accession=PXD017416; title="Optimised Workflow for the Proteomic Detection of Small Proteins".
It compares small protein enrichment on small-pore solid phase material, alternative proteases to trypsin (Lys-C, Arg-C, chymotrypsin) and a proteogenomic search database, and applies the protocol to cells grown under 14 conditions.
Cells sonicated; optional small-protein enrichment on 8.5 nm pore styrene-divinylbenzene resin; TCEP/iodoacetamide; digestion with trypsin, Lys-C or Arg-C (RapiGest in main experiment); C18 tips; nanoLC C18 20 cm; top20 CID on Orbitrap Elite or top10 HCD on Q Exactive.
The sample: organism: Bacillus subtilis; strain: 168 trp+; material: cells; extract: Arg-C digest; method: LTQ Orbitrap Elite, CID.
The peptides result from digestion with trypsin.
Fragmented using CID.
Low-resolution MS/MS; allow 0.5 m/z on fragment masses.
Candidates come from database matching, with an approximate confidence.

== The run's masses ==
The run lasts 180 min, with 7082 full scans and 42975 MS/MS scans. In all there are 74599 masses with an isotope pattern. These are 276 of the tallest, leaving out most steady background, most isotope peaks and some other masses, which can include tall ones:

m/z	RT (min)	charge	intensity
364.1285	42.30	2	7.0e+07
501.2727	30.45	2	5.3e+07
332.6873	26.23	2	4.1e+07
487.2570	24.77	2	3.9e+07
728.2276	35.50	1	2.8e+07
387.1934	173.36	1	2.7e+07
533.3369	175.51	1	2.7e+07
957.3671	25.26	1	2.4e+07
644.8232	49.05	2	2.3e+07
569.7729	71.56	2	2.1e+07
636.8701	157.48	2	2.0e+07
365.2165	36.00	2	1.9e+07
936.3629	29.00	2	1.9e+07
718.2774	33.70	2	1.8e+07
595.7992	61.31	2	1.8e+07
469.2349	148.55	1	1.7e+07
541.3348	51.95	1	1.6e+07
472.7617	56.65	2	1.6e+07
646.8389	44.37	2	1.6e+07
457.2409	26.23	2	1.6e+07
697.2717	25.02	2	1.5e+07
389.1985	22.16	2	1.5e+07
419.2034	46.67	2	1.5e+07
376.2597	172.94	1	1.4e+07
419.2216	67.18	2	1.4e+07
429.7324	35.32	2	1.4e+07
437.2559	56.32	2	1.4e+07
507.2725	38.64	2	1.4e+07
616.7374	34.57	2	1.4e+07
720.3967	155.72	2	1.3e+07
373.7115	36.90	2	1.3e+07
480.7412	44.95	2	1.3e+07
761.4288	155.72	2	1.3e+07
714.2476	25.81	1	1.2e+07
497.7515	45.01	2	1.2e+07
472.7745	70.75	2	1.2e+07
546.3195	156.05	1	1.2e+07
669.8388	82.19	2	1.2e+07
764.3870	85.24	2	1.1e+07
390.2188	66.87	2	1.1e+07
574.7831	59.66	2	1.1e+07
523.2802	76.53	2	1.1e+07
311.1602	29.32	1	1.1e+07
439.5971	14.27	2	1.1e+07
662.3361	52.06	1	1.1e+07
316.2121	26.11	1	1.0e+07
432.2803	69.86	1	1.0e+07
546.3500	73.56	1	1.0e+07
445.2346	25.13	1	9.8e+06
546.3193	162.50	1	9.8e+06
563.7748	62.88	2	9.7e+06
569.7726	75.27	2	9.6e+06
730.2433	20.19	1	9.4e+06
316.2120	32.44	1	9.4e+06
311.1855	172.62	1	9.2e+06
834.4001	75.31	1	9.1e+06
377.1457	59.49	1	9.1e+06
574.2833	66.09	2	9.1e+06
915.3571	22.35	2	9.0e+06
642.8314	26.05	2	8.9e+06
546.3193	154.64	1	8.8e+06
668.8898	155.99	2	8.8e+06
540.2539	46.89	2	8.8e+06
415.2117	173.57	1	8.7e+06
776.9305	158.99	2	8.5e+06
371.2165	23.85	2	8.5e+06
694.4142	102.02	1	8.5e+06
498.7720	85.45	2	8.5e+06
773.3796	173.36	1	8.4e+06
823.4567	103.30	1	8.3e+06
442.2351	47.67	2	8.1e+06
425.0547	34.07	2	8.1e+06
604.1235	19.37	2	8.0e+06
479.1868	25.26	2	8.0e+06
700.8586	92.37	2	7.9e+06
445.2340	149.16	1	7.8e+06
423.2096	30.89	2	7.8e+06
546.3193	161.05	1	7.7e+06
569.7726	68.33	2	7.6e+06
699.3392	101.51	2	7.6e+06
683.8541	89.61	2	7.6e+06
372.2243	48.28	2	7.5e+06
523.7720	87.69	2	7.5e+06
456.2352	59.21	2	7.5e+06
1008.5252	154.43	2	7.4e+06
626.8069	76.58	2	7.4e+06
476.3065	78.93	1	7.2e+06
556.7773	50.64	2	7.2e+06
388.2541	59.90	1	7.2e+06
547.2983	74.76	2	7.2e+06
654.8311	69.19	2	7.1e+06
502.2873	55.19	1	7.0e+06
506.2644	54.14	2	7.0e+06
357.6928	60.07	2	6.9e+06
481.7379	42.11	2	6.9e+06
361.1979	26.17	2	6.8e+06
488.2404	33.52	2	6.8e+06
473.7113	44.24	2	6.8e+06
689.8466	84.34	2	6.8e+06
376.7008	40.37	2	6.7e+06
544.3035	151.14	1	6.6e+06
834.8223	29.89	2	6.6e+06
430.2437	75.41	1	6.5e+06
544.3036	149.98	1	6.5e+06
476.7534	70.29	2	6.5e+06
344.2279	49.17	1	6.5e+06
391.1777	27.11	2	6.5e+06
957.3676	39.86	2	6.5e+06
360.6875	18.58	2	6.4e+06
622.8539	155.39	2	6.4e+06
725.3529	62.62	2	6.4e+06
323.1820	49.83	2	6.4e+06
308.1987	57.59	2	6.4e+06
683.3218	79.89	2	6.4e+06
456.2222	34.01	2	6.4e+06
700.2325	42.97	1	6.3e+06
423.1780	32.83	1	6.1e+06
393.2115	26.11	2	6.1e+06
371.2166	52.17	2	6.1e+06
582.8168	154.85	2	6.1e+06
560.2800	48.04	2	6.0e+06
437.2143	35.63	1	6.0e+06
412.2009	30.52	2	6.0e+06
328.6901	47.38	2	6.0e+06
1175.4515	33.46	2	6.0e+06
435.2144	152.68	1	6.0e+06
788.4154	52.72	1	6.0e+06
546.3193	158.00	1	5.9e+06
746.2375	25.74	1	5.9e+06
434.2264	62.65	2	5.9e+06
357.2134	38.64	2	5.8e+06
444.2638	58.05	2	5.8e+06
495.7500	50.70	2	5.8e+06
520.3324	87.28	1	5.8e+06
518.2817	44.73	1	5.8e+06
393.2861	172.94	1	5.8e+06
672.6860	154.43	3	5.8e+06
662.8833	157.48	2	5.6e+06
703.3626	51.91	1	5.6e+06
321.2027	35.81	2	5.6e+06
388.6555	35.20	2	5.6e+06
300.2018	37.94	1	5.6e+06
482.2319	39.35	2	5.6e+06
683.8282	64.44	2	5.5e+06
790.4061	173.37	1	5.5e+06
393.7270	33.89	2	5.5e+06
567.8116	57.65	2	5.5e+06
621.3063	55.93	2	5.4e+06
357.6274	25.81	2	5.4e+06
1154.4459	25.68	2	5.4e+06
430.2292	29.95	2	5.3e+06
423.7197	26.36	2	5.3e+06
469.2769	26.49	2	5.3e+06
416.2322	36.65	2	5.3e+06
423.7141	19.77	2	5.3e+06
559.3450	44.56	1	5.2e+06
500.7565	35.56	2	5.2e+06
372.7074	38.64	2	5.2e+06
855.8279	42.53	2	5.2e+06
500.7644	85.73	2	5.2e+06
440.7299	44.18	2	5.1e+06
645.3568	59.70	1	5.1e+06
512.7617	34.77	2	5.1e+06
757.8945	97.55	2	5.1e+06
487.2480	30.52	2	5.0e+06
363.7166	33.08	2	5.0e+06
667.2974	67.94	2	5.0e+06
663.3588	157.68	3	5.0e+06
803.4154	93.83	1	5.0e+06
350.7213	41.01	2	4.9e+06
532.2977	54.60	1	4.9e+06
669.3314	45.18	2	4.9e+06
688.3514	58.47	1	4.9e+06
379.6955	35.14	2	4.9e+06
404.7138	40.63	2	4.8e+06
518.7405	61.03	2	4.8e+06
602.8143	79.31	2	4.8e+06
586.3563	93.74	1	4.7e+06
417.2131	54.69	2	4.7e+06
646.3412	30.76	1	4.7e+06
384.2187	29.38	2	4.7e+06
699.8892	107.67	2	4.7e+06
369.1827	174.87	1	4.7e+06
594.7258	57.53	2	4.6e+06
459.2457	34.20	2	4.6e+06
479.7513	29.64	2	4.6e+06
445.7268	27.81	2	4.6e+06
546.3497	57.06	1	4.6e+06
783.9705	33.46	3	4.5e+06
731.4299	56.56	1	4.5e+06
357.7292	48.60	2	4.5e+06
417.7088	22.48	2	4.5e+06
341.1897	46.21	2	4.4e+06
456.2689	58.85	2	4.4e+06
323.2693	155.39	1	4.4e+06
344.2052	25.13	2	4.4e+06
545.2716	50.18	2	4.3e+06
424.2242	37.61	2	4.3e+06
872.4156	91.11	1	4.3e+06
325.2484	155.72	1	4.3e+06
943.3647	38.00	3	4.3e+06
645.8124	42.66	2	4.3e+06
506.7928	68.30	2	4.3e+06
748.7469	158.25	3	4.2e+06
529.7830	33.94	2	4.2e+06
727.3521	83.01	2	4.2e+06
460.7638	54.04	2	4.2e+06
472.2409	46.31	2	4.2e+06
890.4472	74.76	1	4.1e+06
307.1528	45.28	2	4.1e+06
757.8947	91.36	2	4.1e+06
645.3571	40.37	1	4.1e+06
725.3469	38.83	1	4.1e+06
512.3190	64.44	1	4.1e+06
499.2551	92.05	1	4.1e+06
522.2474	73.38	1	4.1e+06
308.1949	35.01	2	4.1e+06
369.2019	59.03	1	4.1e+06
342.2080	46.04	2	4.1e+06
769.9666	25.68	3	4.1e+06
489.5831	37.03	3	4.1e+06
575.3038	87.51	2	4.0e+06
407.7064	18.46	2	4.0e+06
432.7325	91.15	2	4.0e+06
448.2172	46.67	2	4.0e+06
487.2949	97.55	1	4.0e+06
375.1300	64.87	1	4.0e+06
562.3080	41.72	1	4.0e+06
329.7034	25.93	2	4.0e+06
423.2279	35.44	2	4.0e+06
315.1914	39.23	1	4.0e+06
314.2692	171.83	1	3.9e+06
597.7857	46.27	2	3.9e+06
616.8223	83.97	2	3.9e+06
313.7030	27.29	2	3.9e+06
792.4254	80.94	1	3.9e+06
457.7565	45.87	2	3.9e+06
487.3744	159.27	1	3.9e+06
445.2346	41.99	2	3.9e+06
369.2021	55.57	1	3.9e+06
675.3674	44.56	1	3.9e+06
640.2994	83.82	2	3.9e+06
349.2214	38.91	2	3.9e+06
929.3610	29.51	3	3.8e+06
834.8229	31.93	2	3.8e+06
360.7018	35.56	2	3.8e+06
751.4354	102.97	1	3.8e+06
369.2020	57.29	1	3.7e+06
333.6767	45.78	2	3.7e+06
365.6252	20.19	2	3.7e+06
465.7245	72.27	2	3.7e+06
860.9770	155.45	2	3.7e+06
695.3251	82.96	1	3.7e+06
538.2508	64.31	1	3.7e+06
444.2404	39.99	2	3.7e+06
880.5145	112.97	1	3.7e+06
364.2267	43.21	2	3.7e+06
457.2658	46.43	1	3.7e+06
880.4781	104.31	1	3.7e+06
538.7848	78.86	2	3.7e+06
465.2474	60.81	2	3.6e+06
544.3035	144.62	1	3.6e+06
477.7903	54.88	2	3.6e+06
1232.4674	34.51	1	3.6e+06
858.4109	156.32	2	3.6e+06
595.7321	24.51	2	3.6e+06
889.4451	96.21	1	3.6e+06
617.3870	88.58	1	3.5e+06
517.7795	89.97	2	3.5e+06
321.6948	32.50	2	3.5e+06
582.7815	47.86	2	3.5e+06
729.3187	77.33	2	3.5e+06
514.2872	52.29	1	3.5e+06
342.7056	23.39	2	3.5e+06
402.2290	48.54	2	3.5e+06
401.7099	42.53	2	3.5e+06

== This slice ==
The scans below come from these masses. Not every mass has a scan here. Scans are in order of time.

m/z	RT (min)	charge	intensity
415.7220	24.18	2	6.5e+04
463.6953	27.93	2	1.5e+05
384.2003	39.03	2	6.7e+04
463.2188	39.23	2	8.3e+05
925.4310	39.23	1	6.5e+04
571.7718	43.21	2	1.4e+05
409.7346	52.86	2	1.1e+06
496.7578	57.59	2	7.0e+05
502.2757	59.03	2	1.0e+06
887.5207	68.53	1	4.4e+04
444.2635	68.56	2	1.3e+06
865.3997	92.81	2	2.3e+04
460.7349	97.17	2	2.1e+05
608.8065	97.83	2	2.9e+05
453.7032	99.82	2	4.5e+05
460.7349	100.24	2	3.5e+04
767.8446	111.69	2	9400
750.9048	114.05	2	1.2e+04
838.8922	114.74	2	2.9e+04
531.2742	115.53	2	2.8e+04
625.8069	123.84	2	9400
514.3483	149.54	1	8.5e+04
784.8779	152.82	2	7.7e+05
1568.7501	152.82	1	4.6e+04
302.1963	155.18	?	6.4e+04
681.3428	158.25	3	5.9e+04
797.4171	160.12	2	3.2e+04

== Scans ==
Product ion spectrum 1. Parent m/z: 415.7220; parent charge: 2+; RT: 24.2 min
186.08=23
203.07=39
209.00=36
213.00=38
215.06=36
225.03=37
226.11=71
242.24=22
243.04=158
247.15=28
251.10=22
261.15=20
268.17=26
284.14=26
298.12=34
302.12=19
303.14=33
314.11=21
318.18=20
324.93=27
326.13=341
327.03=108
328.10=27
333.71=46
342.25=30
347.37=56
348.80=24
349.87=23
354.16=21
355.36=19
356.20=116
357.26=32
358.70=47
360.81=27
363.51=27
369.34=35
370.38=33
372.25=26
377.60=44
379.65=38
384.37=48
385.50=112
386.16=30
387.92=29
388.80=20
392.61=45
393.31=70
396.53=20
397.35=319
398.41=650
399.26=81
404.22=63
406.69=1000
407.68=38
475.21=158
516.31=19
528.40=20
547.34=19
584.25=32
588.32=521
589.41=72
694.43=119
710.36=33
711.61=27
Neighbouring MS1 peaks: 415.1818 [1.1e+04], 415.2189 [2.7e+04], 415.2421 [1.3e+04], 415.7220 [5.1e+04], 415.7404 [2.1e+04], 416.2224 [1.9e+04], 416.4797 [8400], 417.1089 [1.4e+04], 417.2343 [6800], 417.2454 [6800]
Proposed sequence: NQLADAAK [very likely]
Assigned peaks: 215.06 a(2), 225.03 b(2)-H2O, 226.11 b(2)-NH3, 243.04 b(2), 356.20 b(3), 357.26 b(3) 13C, 386.16 y(4)-H2O, 404.22 y(4), 406.69 precursor-H2O++, 475.21 y(5), 588.32 y(6), 589.41 y(6) 13C

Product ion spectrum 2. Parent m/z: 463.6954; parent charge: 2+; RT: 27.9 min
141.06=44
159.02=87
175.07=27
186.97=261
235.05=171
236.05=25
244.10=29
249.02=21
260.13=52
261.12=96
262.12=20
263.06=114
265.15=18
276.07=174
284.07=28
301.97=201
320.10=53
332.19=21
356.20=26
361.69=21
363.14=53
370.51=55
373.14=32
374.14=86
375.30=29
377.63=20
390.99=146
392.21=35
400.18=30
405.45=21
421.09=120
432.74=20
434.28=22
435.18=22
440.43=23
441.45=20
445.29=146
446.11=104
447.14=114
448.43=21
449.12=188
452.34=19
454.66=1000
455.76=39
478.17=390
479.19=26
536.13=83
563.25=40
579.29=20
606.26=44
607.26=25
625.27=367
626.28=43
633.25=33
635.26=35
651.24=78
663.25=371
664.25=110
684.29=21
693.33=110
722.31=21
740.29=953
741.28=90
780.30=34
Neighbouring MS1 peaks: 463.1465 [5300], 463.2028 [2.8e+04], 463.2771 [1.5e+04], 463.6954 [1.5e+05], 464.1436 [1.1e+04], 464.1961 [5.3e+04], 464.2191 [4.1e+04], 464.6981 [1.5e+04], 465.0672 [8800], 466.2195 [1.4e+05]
Proposed sequence: GEDFSDTR [near certain]
Assigned peaks: 159.02 a(2), 175.07 y(1), 186.97 b(2), 276.07 y(2), 284.07 b(3)-H2O, 301.97 b(3), 373.14 y(3)-H2O, 374.14 y(3)-NH3, 375.30 y(3)-NH3 13C, 390.99 y(3), 421.09 a(4), 449.12 b(4), 454.66 precursor-H2O++, 478.17 y(4), 479.19 y(4) 13C, 536.13 b(5), 625.27 y(5), 626.28 y(5) 13C, 633.25 b(6)-H2O, 651.24 b(6), 722.31 y(6)-H2O, 740.29 y(6), 741.28 y(6) 13C

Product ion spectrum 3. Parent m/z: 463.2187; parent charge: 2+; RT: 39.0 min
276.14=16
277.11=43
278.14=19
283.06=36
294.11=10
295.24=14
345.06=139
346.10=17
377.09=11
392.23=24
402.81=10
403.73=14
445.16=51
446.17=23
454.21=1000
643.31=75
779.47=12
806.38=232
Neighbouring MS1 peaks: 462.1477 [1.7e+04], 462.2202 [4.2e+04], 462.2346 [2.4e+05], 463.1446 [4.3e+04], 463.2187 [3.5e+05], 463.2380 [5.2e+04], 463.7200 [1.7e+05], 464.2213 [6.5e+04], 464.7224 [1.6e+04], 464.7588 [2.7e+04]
Proposed sequence: KYSTYYT [very likely]
Assigned peaks: 283.06 y(2), 454.21 precursor-H2O++, 643.31 b(5), 806.38 b(6)

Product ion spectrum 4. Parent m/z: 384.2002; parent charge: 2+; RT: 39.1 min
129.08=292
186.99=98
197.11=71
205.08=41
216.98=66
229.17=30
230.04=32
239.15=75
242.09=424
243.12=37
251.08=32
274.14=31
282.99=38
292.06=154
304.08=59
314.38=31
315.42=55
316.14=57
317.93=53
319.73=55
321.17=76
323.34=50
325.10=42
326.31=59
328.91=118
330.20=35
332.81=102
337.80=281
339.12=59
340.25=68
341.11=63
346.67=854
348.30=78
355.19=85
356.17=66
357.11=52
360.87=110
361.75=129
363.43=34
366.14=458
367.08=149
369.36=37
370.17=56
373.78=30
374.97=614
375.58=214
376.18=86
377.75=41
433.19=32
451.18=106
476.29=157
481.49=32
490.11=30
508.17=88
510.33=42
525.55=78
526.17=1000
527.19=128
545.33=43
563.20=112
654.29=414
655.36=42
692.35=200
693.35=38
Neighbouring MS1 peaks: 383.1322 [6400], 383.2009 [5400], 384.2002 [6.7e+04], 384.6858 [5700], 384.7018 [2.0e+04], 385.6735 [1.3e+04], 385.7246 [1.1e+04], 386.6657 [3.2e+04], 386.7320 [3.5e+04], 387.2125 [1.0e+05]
Proposed sequence: IKFSSEG [very likely]
Assigned peaks: 186.99 y(2)-H2O, 205.08 y(2), 242.09 b(2), 292.06 y(3), 346.67 b(6)++, 374.97 precursor-H2O++, 476.29 b(4), 508.17 y(5)-H2O, 526.17 y(5), 527.19 y(5) 13C, 545.33 b(5)-H2O, 563.20 b(5), 654.29 y(6), 655.36 y(6) 13C, 692.35 b(6), 693.35 b(6) 13C

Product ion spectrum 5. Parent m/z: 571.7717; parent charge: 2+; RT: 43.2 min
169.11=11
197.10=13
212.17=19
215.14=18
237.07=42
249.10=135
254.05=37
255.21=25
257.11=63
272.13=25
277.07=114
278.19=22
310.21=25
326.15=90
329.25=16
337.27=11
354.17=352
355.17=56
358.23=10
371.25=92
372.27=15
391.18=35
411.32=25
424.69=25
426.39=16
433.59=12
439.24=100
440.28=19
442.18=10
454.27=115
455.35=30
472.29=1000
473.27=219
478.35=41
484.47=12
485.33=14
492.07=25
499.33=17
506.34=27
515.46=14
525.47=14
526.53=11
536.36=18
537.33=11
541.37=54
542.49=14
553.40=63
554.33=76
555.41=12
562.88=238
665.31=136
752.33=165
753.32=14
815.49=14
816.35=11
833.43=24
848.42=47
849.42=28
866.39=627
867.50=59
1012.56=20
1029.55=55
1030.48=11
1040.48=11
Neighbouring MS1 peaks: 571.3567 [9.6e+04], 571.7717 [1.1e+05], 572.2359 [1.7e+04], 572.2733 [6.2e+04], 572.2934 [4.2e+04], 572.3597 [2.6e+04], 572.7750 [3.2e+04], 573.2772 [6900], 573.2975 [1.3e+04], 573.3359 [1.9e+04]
Proposed sequence: IYNSPEEYK [near certain]
Assigned peaks: 249.10 a(2), 277.07 b(2), 310.21 y(2), 391.18 b(3), 424.69 y(7)-H2O++, 439.24 y(3), 440.28 y(3) 13C, 478.35 b(4), 506.34 y(8)-H2O++, 562.88 precursor-H2O++, 665.31 y(5), 752.33 y(6), 753.32 y(6) 13C, 833.43 b(7), 848.42 y(7)-H2O, 866.39 y(7), 867.50 y(7) 13C, 1012.56 y(8)-NH3, 1029.55 y(8), 1030.48 y(8) 13C

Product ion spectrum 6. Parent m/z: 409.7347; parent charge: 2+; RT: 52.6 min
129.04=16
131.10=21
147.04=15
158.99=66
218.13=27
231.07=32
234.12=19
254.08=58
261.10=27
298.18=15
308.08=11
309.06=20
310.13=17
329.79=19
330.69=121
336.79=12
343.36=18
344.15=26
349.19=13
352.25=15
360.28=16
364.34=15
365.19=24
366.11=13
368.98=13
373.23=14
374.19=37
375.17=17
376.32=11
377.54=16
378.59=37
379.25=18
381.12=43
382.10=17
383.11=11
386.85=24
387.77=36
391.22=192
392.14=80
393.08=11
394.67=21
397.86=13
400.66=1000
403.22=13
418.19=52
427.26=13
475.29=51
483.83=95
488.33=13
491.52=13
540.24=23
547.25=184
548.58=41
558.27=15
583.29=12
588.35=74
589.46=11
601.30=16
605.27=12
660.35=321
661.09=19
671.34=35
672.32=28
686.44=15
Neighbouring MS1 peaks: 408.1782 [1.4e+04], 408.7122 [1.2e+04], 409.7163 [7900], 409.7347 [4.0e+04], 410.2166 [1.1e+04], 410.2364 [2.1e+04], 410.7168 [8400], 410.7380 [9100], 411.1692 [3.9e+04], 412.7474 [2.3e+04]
Proposed sequence: GTLESLAK [near certain]
Assigned peaks: 131.10 a(2), 158.99 b(2), 218.13 y(2), 254.08 b(3)-H2O, 330.69 y(6)++, 400.66 precursor-H2O++, 418.19 y(4), 547.25 y(5), 660.35 y(6), 672.32 b(7)

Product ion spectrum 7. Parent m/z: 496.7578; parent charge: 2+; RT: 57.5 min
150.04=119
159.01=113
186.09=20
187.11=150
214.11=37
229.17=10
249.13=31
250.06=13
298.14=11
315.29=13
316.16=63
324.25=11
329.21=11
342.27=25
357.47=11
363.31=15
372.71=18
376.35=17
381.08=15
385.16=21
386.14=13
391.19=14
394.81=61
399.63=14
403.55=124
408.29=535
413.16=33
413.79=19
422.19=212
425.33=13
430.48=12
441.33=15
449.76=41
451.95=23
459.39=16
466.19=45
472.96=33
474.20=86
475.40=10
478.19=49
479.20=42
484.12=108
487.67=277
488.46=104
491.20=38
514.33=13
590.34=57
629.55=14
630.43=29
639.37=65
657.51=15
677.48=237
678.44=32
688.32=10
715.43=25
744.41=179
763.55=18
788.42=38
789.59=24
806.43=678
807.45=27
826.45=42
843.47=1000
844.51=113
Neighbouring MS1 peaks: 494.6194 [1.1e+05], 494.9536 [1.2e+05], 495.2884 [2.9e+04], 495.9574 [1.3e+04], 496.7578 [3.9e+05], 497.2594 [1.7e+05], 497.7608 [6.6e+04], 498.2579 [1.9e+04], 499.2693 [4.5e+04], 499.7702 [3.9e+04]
Proposed sequence: SVESVKNVM [near certain]
Assigned peaks: 150.04 y(1), 159.01 a(2), 187.11 b(2), 249.13 y(2), 316.16 b(3), 385.16 b(4)-H2O, 422.19 b(8)++, 474.20 y(4)-NH3, 475.40 y(4)-NH3 13C, 484.12 b(5)-H2O, 487.67 precursor-H2O++, 491.20 y(4), 590.34 y(5), 630.43 b(6), 677.48 y(6), 678.44 y(6) 13C, 744.41 b(7), 788.42 y(7)-H2O, 789.59 y(7)-H2O 13C, 806.43 y(7), 807.45 y(7) 13C, 826.45 b(8)-NH3, 843.47 b(8), 844.51 b(8) 13C

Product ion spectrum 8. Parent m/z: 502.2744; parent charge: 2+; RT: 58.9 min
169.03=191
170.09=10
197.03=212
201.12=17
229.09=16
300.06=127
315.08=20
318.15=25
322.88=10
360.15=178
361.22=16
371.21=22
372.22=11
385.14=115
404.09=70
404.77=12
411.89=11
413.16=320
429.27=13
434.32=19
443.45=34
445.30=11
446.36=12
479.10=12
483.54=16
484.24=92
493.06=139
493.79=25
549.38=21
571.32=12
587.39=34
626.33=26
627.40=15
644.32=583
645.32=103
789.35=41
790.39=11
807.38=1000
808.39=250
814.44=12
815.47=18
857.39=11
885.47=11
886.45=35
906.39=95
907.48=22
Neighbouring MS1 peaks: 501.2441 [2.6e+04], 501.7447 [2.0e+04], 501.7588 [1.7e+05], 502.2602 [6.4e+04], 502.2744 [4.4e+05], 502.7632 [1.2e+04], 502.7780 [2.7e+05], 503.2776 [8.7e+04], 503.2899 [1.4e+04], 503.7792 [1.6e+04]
Proposed sequence: PVYPIGTEK [near certain]
Assigned peaks: 169.03 a(2), 197.03 b(2), 360.15 b(3), 361.22 b(3) 13C, 404.09 y(7)++, 493.06 precursor-H2O++, 626.33 y(6)-H2O, 644.32 y(6), 645.32 y(6) 13C, 789.35 y(7)-H2O, 807.38 y(7), 808.39 y(7) 13C, 857.39 b(8), 906.39 y(8), 907.48 y(8) 13C

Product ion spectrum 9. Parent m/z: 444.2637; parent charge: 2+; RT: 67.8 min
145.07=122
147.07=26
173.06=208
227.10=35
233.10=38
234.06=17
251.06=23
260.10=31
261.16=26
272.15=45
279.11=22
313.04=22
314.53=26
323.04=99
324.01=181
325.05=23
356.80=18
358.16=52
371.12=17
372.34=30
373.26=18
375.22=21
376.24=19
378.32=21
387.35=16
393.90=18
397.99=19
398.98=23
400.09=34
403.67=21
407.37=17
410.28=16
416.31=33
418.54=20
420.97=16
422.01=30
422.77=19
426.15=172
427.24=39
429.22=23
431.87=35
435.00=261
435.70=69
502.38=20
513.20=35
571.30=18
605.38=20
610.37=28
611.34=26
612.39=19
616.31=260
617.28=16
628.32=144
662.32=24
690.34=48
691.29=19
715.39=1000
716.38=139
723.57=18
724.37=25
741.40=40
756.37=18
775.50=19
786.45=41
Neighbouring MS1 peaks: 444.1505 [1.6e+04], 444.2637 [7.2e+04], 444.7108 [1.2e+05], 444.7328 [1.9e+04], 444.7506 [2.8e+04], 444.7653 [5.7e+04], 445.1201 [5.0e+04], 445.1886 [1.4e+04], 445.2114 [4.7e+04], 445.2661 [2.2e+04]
Proposed sequence: TAVNELIK [near certain]
Assigned peaks: 145.07 a(2), 147.07 y(1), 173.06 b(2), 260.10 y(2), 272.15 b(3), 435.00 precursor-H2O++, 502.38 y(4), 610.37 b(6)-H2O, 616.31 y(5), 617.28 y(5) 13C, 628.32 b(6), 715.39 y(6), 716.38 y(6) 13C, 724.37 b(7)-NH3, 741.40 b(7), 786.45 y(7)

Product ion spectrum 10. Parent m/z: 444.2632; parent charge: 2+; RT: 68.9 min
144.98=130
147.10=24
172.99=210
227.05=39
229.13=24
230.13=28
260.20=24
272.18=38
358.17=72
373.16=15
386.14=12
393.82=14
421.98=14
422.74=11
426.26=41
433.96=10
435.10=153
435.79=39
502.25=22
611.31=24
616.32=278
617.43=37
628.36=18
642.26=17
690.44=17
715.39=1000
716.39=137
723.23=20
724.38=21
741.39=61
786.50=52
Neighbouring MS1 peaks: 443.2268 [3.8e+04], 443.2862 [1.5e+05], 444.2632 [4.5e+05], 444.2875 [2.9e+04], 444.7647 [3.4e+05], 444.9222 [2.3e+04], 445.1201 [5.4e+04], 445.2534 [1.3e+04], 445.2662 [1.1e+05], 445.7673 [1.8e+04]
The same precursor as scan 9. The peaks in common include scan 9's b(6), b(7), y(1), y(2), y(4), y(5), y(6) and y(7).
Proposed sequence: TAVNELIK [near certain]
Assigned peaks: 144.98 a(2), 147.10 y(1), 172.99 b(2), 260.20 y(2), 272.18 b(3), 386.14 b(4), 435.10 precursor-H2O++, 502.25 y(4), 611.31 b(6)-NH3, 616.32 y(5), 617.43 y(5) 13C, 628.36 b(6), 715.39 y(6), 716.39 y(6) 13C, 724.38 b(7)-NH3, 741.39 b(7), 786.50 y(7)

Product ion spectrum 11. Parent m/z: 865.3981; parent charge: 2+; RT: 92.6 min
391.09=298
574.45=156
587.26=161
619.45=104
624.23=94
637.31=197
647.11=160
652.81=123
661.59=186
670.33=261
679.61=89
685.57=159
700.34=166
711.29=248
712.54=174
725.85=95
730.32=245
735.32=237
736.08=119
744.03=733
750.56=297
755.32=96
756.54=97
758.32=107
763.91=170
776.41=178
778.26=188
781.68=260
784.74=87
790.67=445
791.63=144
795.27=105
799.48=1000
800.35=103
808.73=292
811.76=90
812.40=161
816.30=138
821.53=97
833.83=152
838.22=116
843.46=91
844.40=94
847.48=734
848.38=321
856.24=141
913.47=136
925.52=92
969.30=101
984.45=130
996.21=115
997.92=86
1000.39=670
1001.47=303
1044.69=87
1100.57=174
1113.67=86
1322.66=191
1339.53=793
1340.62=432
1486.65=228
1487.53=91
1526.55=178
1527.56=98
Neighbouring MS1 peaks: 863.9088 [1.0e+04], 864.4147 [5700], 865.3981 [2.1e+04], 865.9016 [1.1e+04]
Proposed sequence: NEFPEISTTSKYEAN [near certain]
Assigned peaks: 391.09 b(3), 624.23 y(5), 670.33 y(12)++, 711.29 y(6), 730.32 b(6), 744.03 y(13)++, 763.91 b(13)++, 795.27 y(7)-NH3, 799.48 b(14)++ or y(14)-H2O++, 812.40 y(7), 856.24 precursor-H2O++, 913.47 y(8), 1000.39 y(9), 1001.47 y(9) 13C, 1339.53 y(12), 1340.62 y(12) 13C, 1486.65 y(13), 1487.53 y(13) 13C, 1526.55 b(13), 1527.56 b(13) 13C

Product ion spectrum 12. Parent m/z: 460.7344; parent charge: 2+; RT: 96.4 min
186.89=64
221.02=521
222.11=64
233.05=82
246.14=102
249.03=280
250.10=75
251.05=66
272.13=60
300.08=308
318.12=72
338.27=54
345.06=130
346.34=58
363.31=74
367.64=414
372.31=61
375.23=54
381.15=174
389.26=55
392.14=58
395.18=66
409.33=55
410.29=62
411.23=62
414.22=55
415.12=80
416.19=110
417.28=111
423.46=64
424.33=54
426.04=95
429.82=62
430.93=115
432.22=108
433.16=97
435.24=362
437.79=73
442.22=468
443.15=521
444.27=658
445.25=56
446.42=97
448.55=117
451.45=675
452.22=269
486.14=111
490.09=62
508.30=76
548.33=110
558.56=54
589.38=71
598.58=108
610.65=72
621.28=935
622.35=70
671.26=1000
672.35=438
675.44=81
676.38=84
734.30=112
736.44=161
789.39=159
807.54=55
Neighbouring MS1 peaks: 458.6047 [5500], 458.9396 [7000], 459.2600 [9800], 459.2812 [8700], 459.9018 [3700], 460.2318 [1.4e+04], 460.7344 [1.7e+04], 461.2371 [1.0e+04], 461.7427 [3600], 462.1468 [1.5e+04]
Proposed sequence: DAIWPYR [very likely]
Assigned peaks: 186.89 b(2), 272.13 a(3), 300.08 b(3), 367.64 y(5)++, 435.24 y(3), 451.45 precursor-H2O++, 486.14 b(4), 621.28 y(4), 622.35 y(4) 13C, 734.30 y(5)

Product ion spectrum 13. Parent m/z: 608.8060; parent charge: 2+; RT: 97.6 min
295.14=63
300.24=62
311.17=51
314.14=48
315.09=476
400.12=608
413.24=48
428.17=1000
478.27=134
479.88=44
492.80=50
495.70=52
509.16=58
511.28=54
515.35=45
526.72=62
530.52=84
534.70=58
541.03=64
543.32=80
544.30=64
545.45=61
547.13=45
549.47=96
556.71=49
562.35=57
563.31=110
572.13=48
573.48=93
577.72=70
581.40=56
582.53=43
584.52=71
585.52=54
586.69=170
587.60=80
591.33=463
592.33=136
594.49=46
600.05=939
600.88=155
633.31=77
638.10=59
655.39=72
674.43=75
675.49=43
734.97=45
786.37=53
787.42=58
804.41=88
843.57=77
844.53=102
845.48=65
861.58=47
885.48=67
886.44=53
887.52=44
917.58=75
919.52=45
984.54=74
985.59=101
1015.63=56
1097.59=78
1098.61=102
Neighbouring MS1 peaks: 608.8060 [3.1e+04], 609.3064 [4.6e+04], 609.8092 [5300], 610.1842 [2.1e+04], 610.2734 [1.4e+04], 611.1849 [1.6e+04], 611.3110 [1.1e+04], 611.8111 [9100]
Proposed sequence: ALEVGNADDVLT [near certain]
Assigned peaks: 413.24 b(4), 562.35 y(5), 584.52 b(6), 600.05 precursor-H2O++, 633.31 y(6), 655.39 b(7), 786.37 y(8)-H2O, 787.42 y(8)-NH3, 804.41 y(8), 984.54 b(10), 1097.59 b(11)

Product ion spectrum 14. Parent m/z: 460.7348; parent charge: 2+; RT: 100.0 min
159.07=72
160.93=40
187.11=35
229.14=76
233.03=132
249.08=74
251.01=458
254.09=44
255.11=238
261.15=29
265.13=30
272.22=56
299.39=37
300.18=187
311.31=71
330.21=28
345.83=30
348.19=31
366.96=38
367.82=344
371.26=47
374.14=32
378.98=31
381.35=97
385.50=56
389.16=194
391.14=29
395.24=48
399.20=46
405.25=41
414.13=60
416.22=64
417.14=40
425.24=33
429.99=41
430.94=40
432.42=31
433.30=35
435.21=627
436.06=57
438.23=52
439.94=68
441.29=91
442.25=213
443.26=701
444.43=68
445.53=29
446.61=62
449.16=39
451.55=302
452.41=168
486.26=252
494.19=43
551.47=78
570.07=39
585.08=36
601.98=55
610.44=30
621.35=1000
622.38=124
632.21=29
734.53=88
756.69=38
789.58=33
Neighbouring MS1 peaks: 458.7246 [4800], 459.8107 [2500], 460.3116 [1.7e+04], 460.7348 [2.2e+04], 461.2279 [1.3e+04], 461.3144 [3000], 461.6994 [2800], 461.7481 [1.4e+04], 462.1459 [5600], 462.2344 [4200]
Same precursor as scan 12, but 4 min later. The peaks in common include that scan's b(2), b(3), b(4), y(3), y(4), y(5) and y(5)++.
Proposed sequence: DAIWPYR [likely]
Assigned peaks: 187.11 b(2), 272.22 a(3), 300.18 b(3), 367.82 y(5)++, 435.21 y(3), 436.06 y(3) 13C, 451.55 precursor-H2O++, 486.26 b(4), 621.35 y(4), 622.38 y(4) 13C, 734.53 y(5)

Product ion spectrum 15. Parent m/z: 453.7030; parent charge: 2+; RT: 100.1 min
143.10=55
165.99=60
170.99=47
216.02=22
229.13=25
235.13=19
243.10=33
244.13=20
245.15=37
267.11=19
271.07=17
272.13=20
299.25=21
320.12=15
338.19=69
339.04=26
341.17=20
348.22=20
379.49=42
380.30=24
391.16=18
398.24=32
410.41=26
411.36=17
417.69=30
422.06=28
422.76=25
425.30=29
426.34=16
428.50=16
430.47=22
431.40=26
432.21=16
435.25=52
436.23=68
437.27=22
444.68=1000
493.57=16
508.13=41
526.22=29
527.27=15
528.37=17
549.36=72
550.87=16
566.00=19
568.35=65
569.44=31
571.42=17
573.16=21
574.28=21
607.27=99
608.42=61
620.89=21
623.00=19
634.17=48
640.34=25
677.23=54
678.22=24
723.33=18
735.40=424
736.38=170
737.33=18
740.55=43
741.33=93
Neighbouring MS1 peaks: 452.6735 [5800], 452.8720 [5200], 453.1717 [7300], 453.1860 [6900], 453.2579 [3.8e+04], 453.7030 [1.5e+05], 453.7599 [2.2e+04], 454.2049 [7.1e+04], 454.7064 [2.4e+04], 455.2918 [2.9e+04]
Proposed sequence: SQYFNTF [toss-up]
Assigned peaks: 165.99 y(1), 216.02 b(2), 444.68 precursor-H2O++, 508.13 b(4)-H2O, 526.22 b(4), 640.34 b(5), 741.33 b(6)

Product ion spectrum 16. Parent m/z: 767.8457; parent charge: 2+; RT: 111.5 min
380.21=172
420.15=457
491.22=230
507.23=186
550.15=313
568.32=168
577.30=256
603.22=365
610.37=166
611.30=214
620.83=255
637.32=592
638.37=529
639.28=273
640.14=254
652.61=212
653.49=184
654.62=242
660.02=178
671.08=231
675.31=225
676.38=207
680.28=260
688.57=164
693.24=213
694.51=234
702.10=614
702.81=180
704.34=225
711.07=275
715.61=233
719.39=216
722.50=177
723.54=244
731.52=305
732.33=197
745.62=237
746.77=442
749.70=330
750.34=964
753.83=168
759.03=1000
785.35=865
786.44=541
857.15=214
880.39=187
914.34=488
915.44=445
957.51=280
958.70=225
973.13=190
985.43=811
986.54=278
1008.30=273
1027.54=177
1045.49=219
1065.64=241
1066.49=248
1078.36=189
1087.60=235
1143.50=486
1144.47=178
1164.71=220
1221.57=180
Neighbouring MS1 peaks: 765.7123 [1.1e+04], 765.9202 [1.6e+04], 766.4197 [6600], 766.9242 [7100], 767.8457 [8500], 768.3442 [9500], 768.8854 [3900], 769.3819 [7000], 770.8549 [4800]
Proposed sequence: FDEGTAEFFAGSTR [near certain]
Assigned peaks: 420.15 y(4), 491.22 y(5), 550.15 b(5), 603.22 b(6)-H2O, 694.51 y(13)++, 750.34 b(7), 759.03 precursor-H2O++, 785.35 y(7), 786.44 y(7) 13C, 914.34 y(8), 985.43 y(9), 986.54 y(9) 13C, 1143.50 y(11), 1144.47 y(11) 13C

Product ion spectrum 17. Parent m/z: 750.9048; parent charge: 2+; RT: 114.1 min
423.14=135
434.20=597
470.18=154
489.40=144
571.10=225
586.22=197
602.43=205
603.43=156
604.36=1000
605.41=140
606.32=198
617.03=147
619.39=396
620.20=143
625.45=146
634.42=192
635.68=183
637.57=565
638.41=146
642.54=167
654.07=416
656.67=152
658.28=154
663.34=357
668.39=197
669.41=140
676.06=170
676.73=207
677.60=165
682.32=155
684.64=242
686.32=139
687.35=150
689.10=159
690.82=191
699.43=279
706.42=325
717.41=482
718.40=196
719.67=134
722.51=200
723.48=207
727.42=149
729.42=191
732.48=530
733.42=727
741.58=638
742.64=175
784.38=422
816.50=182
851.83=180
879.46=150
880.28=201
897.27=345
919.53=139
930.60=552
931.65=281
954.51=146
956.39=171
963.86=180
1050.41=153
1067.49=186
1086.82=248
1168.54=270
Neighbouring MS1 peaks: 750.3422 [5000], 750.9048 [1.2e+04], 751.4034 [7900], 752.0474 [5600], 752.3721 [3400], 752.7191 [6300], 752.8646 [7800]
Proposed sequence: AVEDGVNVIGLTRGT [near certain]
Assigned peaks: 434.20 y(4), 571.10 b(6), 604.36 y(6), 605.41 y(6) 13C, 699.43 y(7)-H2O, 717.41 y(7), 718.40 y(7) 13C, 741.58 precursor-H2O++, 784.38 b(8), 816.50 y(8), 879.46 b(9)-H2O, 897.27 b(9), 930.60 y(9), 931.65 y(9) 13C, 954.51 b(10), 1067.49 b(11), 1168.54 b(12)

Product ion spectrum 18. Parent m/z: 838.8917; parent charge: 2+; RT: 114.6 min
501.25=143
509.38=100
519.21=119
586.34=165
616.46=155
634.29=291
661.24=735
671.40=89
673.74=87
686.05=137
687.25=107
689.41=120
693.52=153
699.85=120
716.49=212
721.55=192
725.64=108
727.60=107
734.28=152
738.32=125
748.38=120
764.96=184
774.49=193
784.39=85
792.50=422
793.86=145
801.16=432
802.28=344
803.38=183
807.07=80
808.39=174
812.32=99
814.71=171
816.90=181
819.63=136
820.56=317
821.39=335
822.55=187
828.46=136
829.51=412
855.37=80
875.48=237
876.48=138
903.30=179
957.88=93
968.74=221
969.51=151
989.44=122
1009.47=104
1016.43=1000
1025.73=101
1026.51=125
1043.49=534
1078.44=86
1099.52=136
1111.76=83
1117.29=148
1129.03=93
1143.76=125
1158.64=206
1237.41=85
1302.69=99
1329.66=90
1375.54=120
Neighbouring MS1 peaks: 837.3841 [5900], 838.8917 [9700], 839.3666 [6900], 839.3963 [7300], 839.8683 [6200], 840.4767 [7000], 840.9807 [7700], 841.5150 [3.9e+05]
Proposed sequence: EQNFDPATITNEQLG [very likely]
Assigned peaks: 501.25 b(4)-H2O, 519.21 b(4), 634.29 b(5), 661.24 y(6), 774.49 y(7), 784.39 b(7)-H2O, 829.51 precursor-H2O++, 875.48 y(8), 876.48 y(8) 13C, 903.30 b(8), 1016.43 b(9), 1026.51 y(10)-NH3, 1043.49 y(10), 1099.52 b(10)-H2O, 1117.29 b(10), 1158.64 y(11)

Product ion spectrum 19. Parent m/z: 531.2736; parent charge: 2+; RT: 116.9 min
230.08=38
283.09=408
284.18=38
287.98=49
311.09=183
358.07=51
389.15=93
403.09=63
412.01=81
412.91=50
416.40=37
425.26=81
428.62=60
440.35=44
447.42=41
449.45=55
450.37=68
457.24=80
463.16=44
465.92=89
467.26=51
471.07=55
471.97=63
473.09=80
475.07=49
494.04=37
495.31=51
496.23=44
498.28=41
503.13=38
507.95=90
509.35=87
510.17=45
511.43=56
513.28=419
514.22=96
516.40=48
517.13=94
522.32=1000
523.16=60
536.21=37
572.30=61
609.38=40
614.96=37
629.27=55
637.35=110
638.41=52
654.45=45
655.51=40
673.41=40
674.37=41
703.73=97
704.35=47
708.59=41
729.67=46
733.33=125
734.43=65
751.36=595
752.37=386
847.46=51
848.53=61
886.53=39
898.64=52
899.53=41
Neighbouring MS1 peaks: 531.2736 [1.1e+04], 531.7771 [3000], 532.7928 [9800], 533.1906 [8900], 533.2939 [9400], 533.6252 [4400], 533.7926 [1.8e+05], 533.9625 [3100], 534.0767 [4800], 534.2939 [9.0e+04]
Proposed sequence: YFNTFTLR [near certain]
Assigned peaks: 283.09 a(2), 311.09 b(2), 389.15 y(3), 425.26 b(3), 522.32 precursor-H2O++, 536.21 y(4), 637.35 y(5), 638.41 y(5) 13C, 733.33 y(6)-H2O, 751.36 y(6)

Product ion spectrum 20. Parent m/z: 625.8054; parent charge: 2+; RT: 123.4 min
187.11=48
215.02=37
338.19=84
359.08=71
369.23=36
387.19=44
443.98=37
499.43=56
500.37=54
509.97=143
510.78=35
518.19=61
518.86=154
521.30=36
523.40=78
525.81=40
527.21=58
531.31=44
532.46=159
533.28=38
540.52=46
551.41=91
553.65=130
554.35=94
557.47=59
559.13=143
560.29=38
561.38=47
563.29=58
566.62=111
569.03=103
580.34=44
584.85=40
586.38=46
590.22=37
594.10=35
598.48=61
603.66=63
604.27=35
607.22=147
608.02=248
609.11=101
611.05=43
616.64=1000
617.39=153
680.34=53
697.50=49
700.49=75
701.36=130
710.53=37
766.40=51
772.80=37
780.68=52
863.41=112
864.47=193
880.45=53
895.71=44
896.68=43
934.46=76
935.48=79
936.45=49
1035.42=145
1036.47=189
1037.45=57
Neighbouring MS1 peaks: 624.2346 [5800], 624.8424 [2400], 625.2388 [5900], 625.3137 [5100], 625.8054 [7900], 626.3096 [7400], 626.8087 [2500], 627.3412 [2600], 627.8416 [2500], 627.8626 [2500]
Proposed sequence: TLTAYFTN[Deamidated]YR [near certain]
Assigned peaks: 187.11 a(2), 338.19 y(2), 369.23 b(4)-H2O, 387.19 b(4), 509.97 y(8)-H2O++, 518.86 y(8)++, 532.46 b(5)-H2O, 533.28 b(5)-H2O 13C, 554.35 y(4), 616.64 precursor-H2O++, 697.50 b(6), 701.36 y(5), 864.47 y(6), 935.48 y(7), 936.45 y(7) 13C, 1036.47 y(8), 1037.45 y(8) 13C

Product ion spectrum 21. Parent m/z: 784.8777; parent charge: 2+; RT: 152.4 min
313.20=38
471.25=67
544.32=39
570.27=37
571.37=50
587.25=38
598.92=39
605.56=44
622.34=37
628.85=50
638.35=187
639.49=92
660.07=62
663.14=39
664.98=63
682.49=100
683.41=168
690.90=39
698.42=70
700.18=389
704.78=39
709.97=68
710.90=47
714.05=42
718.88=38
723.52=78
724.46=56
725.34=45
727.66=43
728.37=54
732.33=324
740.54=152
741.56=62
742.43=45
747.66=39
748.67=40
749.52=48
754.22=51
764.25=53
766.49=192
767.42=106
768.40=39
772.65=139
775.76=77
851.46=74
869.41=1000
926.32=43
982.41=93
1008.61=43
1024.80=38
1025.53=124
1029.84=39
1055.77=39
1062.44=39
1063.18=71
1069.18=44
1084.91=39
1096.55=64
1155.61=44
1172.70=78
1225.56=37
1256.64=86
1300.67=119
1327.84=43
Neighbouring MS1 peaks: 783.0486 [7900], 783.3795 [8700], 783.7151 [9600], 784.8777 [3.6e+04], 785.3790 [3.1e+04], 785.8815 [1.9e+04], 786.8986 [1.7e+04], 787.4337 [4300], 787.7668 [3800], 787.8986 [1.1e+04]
Proposed sequence: TEIENLPDLFQYS [near certain]
Assigned peaks: 544.32 y(4), 570.27 b(5)-NH3, 587.25 b(5), 682.49 b(6)-H2O, 683.41 b(6)-NH3, 700.18 b(6), 772.65 y(6), 851.46 y(7)-H2O, 869.41 y(7), 982.41 y(8), 1008.61 b(9)-NH3, 1025.53 b(9), 1096.55 y(9), 1155.61 b(10)-NH3, 1172.70 b(10), 1225.56 y(10), 1300.67 b(11)

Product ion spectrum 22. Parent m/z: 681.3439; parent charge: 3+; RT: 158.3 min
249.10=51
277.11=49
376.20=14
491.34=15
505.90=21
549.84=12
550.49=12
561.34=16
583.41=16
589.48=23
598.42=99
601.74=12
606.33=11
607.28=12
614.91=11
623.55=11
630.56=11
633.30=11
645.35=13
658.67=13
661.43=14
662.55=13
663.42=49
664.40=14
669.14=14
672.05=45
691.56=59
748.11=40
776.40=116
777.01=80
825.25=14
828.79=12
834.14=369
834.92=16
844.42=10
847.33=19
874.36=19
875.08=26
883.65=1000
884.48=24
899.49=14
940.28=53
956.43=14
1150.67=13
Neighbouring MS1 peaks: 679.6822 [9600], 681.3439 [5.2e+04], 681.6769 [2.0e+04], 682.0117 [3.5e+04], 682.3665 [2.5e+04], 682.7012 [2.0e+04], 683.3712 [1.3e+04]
Proposed sequence: YLVDGLWGQGPFYEKNR [near certain]
Assigned peaks: 249.10 a(2), 277.11 b(2), 505.90 y(8)++, 598.42 y(10)++, 691.56 y(11)++, 748.11 y(12)++, 776.40 y(13)++, 834.14 y(14)++, 883.65 y(15)++, 940.28 y(16)++

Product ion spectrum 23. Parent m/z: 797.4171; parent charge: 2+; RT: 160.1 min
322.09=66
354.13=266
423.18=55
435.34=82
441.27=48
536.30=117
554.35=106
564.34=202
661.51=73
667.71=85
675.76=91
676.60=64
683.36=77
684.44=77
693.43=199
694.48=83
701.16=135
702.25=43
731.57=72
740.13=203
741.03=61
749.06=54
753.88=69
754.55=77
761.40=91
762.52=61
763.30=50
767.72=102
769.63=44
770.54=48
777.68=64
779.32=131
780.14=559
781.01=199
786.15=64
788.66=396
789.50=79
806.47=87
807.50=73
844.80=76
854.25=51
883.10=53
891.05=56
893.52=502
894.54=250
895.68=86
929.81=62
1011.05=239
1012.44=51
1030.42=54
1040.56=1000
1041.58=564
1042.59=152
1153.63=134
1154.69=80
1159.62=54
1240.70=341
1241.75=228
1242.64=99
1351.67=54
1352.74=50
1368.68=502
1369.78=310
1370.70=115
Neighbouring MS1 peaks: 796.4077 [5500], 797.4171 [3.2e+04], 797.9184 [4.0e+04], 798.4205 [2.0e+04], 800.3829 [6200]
Proposed sequence: PQQSIFSLEELFR [near certain]
Assigned peaks: 322.09 y(2), 354.13 b(3), 423.18 b(4)-H2O, 435.34 y(3), 441.27 b(4), 536.30 b(5)-H2O, 554.35 b(5), 564.34 y(4), 683.36 b(6)-H2O, 684.44 b(6)-NH3, 693.43 y(5), 694.48 y(5) 13C, 740.13 y(12)-H2O++, 749.06 y(12)++, 770.54 b(7)-H2O, 788.66 precursor-H2O++, 806.47 y(6), 893.52 y(7), 894.54 y(7) 13C, 1012.44 b(9)-H2O, 1030.42 b(9), 1040.56 y(8), 1041.58 y(8) 13C, 1153.63 y(9), 1154.69 y(9) 13C, 1159.62 b(10), 1240.70 y(10), 1241.75 y(10) 13C, 1351.67 y(11)-NH3, 1352.74 y(11)-NH3 13C, 1368.68 y(11), 1369.78 y(11) 13C

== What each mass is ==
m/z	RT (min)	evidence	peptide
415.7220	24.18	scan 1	NQLADAAK
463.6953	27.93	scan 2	GEDFSDTR
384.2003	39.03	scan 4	IKFSSEG
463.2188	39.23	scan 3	KYSTYYT
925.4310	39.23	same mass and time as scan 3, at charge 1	KYSTYYT
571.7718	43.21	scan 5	IYNSPEEYK
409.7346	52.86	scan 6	GTLESLAK
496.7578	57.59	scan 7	SVESVKNVM
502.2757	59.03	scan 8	PVYPIGTEK
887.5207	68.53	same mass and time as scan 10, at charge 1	TAVNELIK
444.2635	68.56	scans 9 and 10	TAVNELIK
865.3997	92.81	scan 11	NEFPEISTTSKYEAN
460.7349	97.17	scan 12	DAIWPYR
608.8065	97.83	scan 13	ALEVGNADDVLT
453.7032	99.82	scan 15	SQYFNTF (only a guess)
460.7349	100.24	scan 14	DAIWPYR (uncertain)
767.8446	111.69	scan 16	FDEGTAEFFAGSTR
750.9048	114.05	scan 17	AVEDGVNVIGLTRGT
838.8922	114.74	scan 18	EQNFDPATITNEQLG
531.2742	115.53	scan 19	YFNTFTLR
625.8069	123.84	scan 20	TLTAYFTN[Deamidated]YR
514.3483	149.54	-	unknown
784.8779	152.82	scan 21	TEIENLPDLFQYS
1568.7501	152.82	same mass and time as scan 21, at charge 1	TEIENLPDLFQYS
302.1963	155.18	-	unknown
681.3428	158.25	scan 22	YLVDGLWGQGPFYEKNR
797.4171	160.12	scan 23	PQQSIFSLEELFR